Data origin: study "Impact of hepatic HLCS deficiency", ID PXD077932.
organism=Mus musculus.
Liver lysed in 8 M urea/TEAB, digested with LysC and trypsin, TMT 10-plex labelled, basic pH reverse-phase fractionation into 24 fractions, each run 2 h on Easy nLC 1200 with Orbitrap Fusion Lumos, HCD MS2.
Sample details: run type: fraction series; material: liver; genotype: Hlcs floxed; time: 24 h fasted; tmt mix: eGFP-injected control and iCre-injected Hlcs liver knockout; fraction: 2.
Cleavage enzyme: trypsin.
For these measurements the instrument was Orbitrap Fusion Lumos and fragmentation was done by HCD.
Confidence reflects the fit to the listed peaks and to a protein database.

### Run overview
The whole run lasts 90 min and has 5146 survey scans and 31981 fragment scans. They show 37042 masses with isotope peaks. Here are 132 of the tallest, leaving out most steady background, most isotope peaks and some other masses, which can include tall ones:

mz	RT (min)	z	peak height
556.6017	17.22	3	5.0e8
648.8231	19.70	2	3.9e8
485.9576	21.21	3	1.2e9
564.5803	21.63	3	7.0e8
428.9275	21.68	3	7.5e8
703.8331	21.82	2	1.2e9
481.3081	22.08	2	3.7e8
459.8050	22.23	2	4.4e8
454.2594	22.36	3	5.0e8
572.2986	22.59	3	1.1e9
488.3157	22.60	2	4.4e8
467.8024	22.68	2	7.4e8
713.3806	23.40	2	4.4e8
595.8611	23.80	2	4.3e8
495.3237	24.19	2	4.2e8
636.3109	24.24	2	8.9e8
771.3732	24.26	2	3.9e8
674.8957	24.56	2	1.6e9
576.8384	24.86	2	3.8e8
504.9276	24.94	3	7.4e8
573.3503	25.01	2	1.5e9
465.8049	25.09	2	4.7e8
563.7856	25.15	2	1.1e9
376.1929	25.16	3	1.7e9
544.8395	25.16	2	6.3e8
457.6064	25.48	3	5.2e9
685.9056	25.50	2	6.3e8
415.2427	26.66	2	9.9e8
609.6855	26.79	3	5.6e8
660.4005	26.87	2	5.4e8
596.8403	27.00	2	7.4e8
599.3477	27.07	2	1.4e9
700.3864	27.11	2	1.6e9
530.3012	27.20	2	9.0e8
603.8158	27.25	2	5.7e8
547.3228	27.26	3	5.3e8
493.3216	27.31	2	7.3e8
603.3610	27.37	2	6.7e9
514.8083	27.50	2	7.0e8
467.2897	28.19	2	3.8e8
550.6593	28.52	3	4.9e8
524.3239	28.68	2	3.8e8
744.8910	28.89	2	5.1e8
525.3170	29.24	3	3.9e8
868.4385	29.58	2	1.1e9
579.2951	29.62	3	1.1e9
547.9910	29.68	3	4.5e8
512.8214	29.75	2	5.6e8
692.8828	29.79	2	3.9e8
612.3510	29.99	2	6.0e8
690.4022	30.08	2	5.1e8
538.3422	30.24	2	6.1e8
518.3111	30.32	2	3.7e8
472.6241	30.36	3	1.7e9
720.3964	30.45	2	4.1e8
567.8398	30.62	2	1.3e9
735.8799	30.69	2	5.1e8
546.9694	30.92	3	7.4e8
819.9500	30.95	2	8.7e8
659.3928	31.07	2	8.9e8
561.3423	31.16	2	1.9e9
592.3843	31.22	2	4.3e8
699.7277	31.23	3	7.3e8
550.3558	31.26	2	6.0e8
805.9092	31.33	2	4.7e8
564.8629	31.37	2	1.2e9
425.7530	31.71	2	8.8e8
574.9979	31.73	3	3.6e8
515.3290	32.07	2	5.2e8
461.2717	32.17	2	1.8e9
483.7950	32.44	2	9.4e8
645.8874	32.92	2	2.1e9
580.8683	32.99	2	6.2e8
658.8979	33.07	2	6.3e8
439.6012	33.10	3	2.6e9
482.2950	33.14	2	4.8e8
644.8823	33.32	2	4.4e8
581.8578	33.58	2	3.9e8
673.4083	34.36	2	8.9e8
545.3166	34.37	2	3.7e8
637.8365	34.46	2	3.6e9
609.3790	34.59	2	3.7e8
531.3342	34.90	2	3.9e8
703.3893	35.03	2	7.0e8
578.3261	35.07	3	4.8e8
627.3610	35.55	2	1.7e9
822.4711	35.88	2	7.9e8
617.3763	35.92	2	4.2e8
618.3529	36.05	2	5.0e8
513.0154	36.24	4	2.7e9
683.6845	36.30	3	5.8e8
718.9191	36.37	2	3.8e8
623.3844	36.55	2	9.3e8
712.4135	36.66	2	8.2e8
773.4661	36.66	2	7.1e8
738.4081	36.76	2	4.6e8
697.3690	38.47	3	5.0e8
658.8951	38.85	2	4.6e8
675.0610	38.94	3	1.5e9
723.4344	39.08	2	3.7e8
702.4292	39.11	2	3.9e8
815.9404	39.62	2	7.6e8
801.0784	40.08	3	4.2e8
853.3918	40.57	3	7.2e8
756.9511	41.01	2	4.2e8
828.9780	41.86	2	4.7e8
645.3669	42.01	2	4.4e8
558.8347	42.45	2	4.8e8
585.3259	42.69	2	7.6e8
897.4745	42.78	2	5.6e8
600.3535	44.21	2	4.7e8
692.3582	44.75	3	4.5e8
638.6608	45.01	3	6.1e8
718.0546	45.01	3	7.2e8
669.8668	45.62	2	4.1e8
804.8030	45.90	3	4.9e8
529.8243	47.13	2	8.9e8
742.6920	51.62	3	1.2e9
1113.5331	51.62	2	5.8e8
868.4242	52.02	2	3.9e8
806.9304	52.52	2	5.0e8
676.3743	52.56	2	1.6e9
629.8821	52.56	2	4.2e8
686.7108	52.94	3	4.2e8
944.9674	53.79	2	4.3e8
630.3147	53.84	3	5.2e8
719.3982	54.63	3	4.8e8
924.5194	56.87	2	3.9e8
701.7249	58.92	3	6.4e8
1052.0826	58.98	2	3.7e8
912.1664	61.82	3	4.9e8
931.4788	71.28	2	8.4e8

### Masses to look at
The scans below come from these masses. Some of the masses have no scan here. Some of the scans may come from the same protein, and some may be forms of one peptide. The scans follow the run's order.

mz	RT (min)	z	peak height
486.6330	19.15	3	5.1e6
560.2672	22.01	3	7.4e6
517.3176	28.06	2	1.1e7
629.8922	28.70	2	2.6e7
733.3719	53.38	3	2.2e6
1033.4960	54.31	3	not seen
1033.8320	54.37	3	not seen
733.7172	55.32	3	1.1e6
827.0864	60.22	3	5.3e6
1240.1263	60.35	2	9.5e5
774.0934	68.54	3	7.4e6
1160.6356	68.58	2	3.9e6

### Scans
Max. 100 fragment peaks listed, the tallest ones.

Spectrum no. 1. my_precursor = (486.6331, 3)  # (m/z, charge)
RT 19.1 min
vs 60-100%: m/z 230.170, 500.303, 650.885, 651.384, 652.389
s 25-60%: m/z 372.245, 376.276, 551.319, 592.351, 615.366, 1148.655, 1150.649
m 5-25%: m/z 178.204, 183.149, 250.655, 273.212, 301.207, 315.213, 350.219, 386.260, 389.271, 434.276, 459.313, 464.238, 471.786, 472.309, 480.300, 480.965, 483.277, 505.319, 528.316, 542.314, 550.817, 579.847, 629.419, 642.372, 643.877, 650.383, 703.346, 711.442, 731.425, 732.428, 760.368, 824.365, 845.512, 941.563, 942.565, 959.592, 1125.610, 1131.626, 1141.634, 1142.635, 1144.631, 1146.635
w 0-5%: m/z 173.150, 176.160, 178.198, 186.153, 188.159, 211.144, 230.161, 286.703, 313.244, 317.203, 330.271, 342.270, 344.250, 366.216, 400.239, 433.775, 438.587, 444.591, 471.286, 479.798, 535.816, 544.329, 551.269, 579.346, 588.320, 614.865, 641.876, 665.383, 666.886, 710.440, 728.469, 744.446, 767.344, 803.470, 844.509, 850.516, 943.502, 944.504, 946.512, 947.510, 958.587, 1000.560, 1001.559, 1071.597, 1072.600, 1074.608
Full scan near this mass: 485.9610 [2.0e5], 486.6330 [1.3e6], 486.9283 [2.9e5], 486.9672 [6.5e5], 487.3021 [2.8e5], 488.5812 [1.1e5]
Candidates, best first: {"(tmt)-AAQPLRSEK(tmt)": 0.99}
Peak assignments:
230.170: tag ion
273.212: a1
301.207: b1
344.250: a2
366.216: y4-NH3^2
372.245: b2
376.276: y1
433.775: b6^2
471.286: y6-NH3^2
472.309: a3
479.798: y6^2
483.277: b3-NH3
500.303: b3
505.319: y2
579.346: y8^2
592.351: y3
710.440: b5
731.425: y4-NH3
844.509: y5-NH3
941.563: y6-NH3
958.587: y6

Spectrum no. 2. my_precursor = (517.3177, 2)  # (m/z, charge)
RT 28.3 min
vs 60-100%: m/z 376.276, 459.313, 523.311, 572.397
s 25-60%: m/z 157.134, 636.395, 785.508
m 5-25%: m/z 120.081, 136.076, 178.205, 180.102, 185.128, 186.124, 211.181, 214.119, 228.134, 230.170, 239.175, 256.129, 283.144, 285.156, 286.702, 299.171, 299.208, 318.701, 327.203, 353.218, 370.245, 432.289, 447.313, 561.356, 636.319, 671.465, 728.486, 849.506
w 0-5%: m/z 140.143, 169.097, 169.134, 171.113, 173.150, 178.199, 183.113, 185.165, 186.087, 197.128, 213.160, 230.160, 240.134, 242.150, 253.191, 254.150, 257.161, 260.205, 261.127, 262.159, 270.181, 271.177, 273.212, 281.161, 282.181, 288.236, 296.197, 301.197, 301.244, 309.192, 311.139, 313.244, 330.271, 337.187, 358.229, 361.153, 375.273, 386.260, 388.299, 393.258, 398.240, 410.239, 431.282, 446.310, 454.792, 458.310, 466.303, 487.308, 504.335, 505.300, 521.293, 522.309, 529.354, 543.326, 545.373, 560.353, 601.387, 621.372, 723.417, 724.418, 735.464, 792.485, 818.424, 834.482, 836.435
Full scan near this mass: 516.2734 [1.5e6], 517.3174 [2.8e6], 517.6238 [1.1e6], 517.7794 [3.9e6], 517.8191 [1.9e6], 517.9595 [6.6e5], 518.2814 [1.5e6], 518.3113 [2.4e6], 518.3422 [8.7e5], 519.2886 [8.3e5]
Candidates, best first: {"ALGGVIM(ox)K(tmt)": 0.99}
Peak assignments:
157.134: a2
185.128: b2
214.119: GGV internal
228.134: LGG internal
230.170: tag ion
242.150: b3
270.181: GVI internal
271.177: a4
281.161: b4-H2O
299.171: b4
327.203: LGGV internal
370.245: a5
376.276: y1
398.240: b5
459.313: y2-CH4SO
505.300: y2-H2O
523.311: y2
572.397: y3-CH4SO
636.395: y3
671.465: y4-CH4SO
728.486: y5-CH4SO
735.464: y4
785.508: y6-CH4SO
792.485: y5
849.506: y6

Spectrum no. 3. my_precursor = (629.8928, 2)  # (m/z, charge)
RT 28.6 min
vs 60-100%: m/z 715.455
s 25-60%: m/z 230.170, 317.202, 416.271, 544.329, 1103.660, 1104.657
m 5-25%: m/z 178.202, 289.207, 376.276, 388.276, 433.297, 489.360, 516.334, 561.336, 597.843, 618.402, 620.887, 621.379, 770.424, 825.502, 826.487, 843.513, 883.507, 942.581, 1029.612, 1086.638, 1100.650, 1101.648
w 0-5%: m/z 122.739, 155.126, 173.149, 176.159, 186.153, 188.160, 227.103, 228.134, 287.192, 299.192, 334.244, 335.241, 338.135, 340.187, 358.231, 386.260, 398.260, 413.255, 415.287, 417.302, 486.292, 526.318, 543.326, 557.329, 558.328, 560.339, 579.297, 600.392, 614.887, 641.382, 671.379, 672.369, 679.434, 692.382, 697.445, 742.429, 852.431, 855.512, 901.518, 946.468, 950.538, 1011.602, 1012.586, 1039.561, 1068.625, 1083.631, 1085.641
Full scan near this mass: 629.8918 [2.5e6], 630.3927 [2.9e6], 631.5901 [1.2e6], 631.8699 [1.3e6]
Candidates, best first: {"(tmt)-SVQPELK(tmt)": 0.99}
Peak assignments:
227.103: PE internal
228.134: VQ internal
230.170: tag ion
289.207: a1
317.202: b1
340.187: PEL internal
358.231: y4^2
376.276: y1
388.276: a2
398.260: b2-H2O
413.255: y5-H2O^2
416.271: b2
489.360: y2
516.334: a3
526.318: b3-H2O
544.329: b3
600.392: y3-H2O
618.402: y3
620.887: prec-H2O^2
621.379: prec-NH3^2
641.382: b4
697.445: y4-H2O
715.455: y4
742.429: a5
770.424: b5
825.502: y5-H2O
826.487: y5-NH3
843.513: y5
855.512: a6
883.507: b6
942.581: y6

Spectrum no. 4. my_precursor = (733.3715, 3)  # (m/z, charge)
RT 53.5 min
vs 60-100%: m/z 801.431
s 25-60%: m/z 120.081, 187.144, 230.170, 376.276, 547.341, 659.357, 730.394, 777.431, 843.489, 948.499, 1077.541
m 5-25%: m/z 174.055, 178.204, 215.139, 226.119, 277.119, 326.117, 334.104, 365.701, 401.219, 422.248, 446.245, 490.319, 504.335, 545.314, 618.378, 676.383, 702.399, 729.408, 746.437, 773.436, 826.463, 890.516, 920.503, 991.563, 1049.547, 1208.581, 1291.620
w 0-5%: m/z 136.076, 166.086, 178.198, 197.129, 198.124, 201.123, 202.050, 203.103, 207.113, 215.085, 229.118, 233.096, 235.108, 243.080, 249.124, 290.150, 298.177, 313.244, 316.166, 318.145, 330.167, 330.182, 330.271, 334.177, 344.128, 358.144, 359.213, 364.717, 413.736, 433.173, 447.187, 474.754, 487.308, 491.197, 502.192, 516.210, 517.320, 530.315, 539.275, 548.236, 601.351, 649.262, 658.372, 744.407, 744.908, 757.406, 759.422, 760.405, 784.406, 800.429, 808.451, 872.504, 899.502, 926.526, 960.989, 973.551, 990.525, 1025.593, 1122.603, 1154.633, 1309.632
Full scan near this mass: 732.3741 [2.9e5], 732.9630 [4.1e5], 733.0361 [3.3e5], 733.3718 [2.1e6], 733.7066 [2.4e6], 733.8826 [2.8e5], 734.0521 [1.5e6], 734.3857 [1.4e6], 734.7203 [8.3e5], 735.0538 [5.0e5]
Candidates, best first: no reliable match

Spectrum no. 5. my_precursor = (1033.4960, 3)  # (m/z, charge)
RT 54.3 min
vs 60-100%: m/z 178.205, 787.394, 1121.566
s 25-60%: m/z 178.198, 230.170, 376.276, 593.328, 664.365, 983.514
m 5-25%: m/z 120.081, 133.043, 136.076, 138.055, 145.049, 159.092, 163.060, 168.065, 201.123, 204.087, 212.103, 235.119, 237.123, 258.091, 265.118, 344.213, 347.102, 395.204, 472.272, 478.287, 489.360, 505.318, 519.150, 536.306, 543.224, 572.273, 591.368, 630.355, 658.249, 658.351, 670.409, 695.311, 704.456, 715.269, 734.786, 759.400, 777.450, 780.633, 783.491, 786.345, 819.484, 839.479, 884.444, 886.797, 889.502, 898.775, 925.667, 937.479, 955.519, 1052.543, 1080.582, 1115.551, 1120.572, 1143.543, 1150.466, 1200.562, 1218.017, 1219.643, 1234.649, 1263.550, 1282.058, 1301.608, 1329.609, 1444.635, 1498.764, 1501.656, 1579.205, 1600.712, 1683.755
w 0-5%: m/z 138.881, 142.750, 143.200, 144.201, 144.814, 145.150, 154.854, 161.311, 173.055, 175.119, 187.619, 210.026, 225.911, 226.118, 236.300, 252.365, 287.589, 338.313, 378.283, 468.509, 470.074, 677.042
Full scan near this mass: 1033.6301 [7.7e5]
Candidates, best first: {"(tmt)-NQWEPVC(cam)GEN(deam)GVTYISPC(cam)LAGC(cam)K(tmt)": 0.90}
Peak assignments:
133.043: imm(C(cam))
136.076: imm(Y)
159.092: imm(W)
173.055: N(deam)G internal
201.123: VT internal
230.170: tag ion
237.123: TY-CO internal
258.091: PC(cam) internal
265.118: TY internal
344.213: b1
347.102: C(cam)GE internal
376.276: y1
472.272: b2
536.306: y2
543.224: PVC(cam)GE internal
593.328: y3
630.355: a3
658.249: PVC(cam)GEN(deam) internal
658.351: b3
664.365: y4
759.400: a4
777.450: y5
787.394: b4
884.444: b5
937.479: y6
955.519: a6
983.514: b6
1115.551: a7
1121.566: y8
1143.543: b7
1200.562: b8
1234.649: y9
1301.608: a9
1329.609: b9
1444.635: b10
1498.764: y11
1501.656: b11
1600.712: b12
1683.755: b13-H2O

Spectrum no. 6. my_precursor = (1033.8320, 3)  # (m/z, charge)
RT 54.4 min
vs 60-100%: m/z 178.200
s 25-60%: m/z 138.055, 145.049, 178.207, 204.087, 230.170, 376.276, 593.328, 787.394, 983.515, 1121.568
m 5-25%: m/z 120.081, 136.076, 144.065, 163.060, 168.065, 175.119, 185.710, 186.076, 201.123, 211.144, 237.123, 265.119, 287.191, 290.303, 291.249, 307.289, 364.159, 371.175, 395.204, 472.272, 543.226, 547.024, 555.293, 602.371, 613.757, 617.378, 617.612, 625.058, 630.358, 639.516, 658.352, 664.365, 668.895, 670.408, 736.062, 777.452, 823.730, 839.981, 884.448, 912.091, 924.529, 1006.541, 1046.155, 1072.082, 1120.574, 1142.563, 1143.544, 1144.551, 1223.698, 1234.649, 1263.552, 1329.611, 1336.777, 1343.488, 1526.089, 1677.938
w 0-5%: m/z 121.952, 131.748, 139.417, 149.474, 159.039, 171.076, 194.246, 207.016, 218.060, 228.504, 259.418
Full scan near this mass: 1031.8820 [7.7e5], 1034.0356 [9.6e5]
Candidates, best first: {"(tmt)-NQWEPVC(cam)GEN(deam)GVTYISPC(cam)LAGC(cam)K(tmt) picked at isotope +1": 0.90}
Peak assignments:
136.076: imm(Y)
230.170: tag ion
371.175: PC(cam)L internal
376.276: y1
472.272: b2
543.226: PVC(cam)GE internal
593.328: y3
630.358: a3
658.352: b3
664.365: y4
777.452: y5
787.394: b4
884.448: b5
983.515: b6
1121.568: y8
1143.544: b7
1144.551: b7 isotope
1234.649: y9
1329.611: b9

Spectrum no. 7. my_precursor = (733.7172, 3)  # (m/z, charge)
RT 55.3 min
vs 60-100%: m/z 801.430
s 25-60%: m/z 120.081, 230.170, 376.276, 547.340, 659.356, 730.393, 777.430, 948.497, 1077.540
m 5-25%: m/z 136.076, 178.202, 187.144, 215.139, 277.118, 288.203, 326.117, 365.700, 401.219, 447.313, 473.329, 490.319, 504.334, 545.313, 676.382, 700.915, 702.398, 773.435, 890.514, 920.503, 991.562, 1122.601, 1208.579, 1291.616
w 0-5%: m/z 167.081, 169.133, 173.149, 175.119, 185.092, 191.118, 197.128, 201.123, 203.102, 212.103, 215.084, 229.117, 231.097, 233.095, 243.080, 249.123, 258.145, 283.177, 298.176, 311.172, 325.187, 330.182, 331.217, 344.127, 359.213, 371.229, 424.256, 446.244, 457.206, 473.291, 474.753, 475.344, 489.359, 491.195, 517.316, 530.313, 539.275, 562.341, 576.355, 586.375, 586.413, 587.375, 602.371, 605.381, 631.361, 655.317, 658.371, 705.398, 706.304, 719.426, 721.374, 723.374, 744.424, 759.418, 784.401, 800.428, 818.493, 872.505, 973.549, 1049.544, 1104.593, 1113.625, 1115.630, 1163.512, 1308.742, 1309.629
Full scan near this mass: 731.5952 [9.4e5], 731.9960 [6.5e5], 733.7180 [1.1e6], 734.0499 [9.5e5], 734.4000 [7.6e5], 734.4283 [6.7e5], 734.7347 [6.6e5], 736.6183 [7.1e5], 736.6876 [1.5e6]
Candidates, best first: {"(tmt)-ESVNAAFEMTLTEGNK(tmt)": 0.99}
Peak assignments:
120.081: imm(F)
187.144: TL-CO internal
197.128: TL-H2O internal
203.102: TE-CO internal
215.084: MT-H2O internal
215.139: TL internal
230.170: tag ion
231.097: TE internal
233.095: MT internal
249.123: FE-CO internal
277.118: FE internal
330.182: y4-NH3^2
331.217: a1
359.213: b1
376.276: y1
446.244: b2
473.291: y2-NH3
490.319: y2
517.316: a3
530.313: y3-NH3
545.313: b3
547.340: y3
631.361: a4
658.371: y4-H2O
659.356: b4
676.382: y4
702.398: a5
730.393: b5
759.418: y5-H2O
773.435: a6
777.430: y5
784.401: b6-NH3
801.430: b6
872.505: y6-H2O
890.514: y6
920.503: a7
948.497: b7
973.549: y7-H2O
991.562: y7
1049.544: a8
1077.540: b8
1104.593: y8-H2O
1122.601: y8
1208.579: b9
1291.616: b10-H2O
1309.629: b10

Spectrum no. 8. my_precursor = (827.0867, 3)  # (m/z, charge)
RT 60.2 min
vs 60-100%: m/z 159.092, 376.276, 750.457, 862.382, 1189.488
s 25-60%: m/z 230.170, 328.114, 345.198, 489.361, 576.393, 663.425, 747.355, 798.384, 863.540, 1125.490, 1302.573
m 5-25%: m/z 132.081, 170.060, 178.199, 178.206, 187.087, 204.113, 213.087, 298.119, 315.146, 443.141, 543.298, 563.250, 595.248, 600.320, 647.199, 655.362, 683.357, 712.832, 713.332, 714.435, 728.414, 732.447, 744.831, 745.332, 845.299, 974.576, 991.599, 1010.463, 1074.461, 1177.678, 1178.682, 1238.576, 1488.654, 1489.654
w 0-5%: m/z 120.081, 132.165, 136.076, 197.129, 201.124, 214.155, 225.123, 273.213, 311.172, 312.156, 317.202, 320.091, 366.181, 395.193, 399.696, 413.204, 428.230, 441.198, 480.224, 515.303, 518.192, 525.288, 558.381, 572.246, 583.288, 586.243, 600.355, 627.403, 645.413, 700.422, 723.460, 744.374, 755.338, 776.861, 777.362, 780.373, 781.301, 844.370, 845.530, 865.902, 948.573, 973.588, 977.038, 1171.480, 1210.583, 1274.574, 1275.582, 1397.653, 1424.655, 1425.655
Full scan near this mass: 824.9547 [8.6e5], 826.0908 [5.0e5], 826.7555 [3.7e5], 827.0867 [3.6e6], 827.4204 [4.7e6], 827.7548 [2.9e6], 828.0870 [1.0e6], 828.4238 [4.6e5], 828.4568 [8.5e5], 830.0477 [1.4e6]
Candidates, best first: {"(tmt)-DPTGM(ox)DPDDIWQLSSSLK(tmt)": 0.99}
Peak assignments:
159.092: imm(W)
201.124: LS internal
213.087: DP internal
230.170: tag ion
315.146: WQ internal
317.202: a1
320.091: GM(ox)D internal
328.114: DPD internal
345.198: b1
376.276: y1
428.230: IWQ internal
441.198: PDDI internal
443.141: DPDD internal
489.361: y2
515.303: a3
518.192: PTGM(ox)D internal
525.288: b3-H2O
543.298: b3
558.381: y3-H2O
576.393: y3
600.320: b4
645.413: y4-H2O
663.425: y4
683.357: b5-CH4SO
732.447: y5-H2O
747.355: b5
750.457: y5
755.338: PDDIWQ internal
798.384: b6-CH4SO
844.370: b6-H2O
845.530: y6-H2O
862.382: b6
863.540: y6
973.588: y7-H2O
974.576: y7-NH3
991.599: y7
1010.463: b8-CH4SO
1074.461: b8
1125.490: b9-CH4SO
1171.480: b9-H2O
1177.678: y8
1178.682: y8 isotope
1189.488: b9
1238.576: b10-CH4SO
1274.574: a10
1275.582: a10 isotope
1302.573: b10
1424.655: b11-CH4SO
1425.655: b11-CH4SO isotope
1488.654: b11
1489.654: b11 isotope

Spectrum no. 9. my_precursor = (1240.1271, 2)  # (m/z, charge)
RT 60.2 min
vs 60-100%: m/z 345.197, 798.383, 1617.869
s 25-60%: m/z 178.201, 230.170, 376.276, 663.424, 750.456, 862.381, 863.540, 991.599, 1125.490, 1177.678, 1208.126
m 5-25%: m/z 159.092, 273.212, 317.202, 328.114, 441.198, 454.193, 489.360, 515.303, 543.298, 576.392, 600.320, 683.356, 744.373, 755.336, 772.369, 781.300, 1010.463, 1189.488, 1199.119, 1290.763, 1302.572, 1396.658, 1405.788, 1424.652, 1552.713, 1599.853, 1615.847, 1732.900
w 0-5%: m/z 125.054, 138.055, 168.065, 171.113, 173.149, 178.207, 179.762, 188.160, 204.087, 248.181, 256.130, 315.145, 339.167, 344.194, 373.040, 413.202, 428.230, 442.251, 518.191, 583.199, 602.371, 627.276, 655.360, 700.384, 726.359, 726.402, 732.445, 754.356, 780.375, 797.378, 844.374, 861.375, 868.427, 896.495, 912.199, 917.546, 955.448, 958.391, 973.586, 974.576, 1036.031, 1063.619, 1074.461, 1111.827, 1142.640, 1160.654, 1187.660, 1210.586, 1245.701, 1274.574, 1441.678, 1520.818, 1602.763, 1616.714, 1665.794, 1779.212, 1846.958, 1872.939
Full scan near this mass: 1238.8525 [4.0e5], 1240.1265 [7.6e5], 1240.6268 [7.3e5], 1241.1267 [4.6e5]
Same neutral mass as scan 8, in a different charge state and at about the same time. Shared peaks include scan 8's y1, y2, y3, y4, y5, y6, y7 and y8.
Candidates, best first: {"(tmt)-DPTGM(ox)DPDDIWQLSSSLK(tmt)": 0.99}
Peak assignments:
159.092: imm(W)
230.170: tag ion
256.130: PTG internal
315.145: WQ internal
317.202: a1
328.114: DPD internal
345.197: b1
376.276: y1
428.230: IWQ internal
441.198: PDDI internal
442.251: b2
489.360: y2
515.303: a3
518.191: PTGM(ox)D internal
543.298: b3
576.392: y3
600.320: b4
627.276: PDDIW internal
663.424: y4
683.356: b5-CH4SO
732.445: y5-H2O
750.456: y5
755.336: PDDIWQ internal
798.383: b6-CH4SO
844.374: b6-H2O
862.381: b6
863.540: y6
973.586: y7-H2O
974.576: y7-NH3
991.599: y7
1010.463: b8-CH4SO
1074.461: b8
1125.490: b9-CH4SO
1160.654: y8-NH3
1177.678: y8
1189.488: b9
1208.126: prec-CH4SO^2
1274.574: a10
1290.763: y9
1302.572: b10
1405.788: y10
1424.652: b11-CH4SO
1520.818: y11
1552.713: b12-CH4SO
1599.853: y12-H2O
1616.714: b12
1617.869: y12
1665.794: b13-CH4SO
1732.900: y13

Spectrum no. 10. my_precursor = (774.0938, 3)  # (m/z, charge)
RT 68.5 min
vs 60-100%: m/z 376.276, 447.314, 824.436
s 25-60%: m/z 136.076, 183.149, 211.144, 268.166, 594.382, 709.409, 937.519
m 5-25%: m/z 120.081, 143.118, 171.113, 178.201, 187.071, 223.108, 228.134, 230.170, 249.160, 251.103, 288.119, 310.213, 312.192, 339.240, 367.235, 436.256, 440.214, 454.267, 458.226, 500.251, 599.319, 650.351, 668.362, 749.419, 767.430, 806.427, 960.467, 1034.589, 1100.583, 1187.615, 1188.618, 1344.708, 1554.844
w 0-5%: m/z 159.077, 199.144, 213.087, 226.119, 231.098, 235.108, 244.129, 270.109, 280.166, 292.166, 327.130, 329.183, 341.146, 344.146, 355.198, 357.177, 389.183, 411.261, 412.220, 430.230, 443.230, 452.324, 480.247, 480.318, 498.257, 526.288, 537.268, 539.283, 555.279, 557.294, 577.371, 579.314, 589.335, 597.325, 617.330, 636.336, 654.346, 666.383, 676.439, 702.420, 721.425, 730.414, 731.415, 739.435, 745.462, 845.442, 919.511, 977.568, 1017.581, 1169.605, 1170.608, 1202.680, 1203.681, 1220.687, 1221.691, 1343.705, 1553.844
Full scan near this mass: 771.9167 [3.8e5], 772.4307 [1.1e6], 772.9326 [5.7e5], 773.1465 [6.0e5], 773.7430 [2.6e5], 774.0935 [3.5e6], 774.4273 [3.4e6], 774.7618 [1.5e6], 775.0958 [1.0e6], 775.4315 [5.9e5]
Candidates, best first: {"GIGETPIVPLGVSYIDDFAK(tmt)": 0.99}
Peak assignments:
120.081: imm(F)
136.076: imm(Y)
143.118: a2
159.077: GE-CO internal
171.113: b2
183.149: PI-CO internal
187.071: GE internal
211.144: PI internal
213.087: ET-H2O internal
223.108: SY-CO internal
226.119: GVS-H2O internal
228.134: b3
230.170: tag ion
231.098: ET internal
244.129: GVS internal
251.103: SY internal
268.166: PLG internal
270.109: GET-H2O internal
288.119: GET internal
310.213: PIV internal
312.192: TPI internal
329.183: a4
344.146: IDD internal
357.177: b4
367.235: VPLG internal
376.276: y1
411.261: TPIV internal
430.230: a5
440.214: b5-H2O
447.314: y2
454.267: PLGVS internal
458.226: b5
537.268: b6-H2O
555.279: b6
577.371: PIVPLG internal
594.382: y3
617.330: PLGVSY internal
650.351: b7-H2O
668.362: b7
709.409: y4
739.435: a8
749.419: b8-H2O
767.430: b8
806.427: y5-H2O
824.436: y5
919.511: y6-H2O
937.519: y6
977.568: b10
1034.589: b11
1100.583: y7
1169.605: y8-H2O
1170.608: y8-H2O isotope
1187.615: y8
1188.618: y8 isotope
1202.680: b13-H2O
1220.687: b13
1221.691: b13 isotope
1343.705: y10
1344.708: y10 isotope
1553.844: y12
1554.844: y12 isotope

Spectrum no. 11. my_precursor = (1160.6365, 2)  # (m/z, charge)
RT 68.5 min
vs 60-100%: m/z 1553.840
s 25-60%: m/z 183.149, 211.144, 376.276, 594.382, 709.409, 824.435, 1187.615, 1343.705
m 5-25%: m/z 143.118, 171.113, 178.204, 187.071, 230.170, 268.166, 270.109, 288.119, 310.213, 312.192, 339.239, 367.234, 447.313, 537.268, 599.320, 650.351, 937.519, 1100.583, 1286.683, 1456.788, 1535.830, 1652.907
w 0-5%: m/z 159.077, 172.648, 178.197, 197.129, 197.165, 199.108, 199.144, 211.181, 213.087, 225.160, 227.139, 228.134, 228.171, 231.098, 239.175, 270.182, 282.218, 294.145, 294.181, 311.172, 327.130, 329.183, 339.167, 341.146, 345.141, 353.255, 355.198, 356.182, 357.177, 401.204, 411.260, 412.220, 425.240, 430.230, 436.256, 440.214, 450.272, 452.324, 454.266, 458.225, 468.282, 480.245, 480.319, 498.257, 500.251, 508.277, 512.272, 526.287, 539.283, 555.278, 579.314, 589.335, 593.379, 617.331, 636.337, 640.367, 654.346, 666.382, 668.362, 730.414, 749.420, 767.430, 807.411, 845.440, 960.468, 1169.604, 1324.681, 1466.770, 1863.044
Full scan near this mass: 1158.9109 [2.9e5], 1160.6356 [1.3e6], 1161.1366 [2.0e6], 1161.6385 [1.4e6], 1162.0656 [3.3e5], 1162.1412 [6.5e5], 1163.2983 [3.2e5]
The same neutral mass as scan 10, at another charge and at about the same time. The peaks in common include scan 10's y3, y4, y5, y6, y7, y8, y10 and y12.
Candidates, best first: {"GIGETPIVPLGVSYIDDFAK(tmt)": 0.99}
Peak assignments:
143.118: a2
159.077: GE-CO internal
171.113: b2
183.149: PI-CO internal
187.071: GE internal
197.129: VP internal
199.108: TP internal
211.144: PI internal
213.087: ET-H2O internal
228.134: b3
230.170: tag ion
231.098: ET internal
268.166: PLG internal
270.109: GET-H2O internal
270.182: LGV internal
288.119: GET internal
294.181: TPI-H2O internal
310.213: PIV internal
312.192: TPI internal
329.183: a4
339.167: b4-H2O
357.177: b4
367.234: VPLG internal
376.276: y1
401.204: IGET internal
411.260: TPIV internal
430.230: a5
440.214: b5-H2O
447.313: y2
454.266: PLGVS internal
458.225: b5
537.268: b6-H2O
555.278: b6
594.382: y3
617.331: PLGVSY internal
640.367: a7
650.351: b7-H2O
668.362: b7
709.409: y4
749.420: b8-H2O
767.430: b8
807.411: y5-NH3
824.435: y5
937.519: y6
1100.583: y7
1169.604: y8-H2O
1187.615: y8
1286.683: y9
1343.705: y10
1456.788: y11
1535.830: y12-H2O
1553.840: y12
1652.907: y13
1863.044: y15

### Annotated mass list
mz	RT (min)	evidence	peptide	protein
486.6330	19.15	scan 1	(tmt)-AAQPLRSEK(tmt)	Slco1b2
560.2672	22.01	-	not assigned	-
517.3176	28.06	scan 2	ALGGVIM(ox)K(tmt)	Slco1b2
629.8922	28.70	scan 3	(tmt)-SVQPELK(tmt)	Slco1b2
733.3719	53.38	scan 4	not assigned	-
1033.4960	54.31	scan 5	(tmt)-NQWEPVC(cam)GEN(deam)GVTYISPC(cam)LAGC(cam)K(tmt)	Slco1b2
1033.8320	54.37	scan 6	(tmt)-NQWEPVC(cam)GEN(deam)GVTYISPC(cam)LAGC(cam)K(tmt) picked at isotope +1	Slco1b2
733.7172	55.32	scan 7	(tmt)-ESVNAAFEMTLTEGNK(tmt)	Echs1
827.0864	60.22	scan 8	(tmt)-DPTGM(ox)DPDDIWQLSSSLK(tmt)	Spcs2
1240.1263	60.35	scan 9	(tmt)-DPTGM(ox)DPDDIWQLSSSLK(tmt)	Spcs2
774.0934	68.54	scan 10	GIGETPIVPLGVSYIDDFAK(tmt)	Slco1b2
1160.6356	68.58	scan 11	GIGETPIVPLGVSYIDDFAK(tmt)	Slco1b2

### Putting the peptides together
- Scans 1, 2, 3, 5, 6, 10 and 11: 5 peptides of Solute carrier organic anion transporter family member 1B2 (Slco1b2, Q9JJL3). These scans cover residues 10-18, 40-47, 177-196, 463-485 and 558-564 of its 689 residues.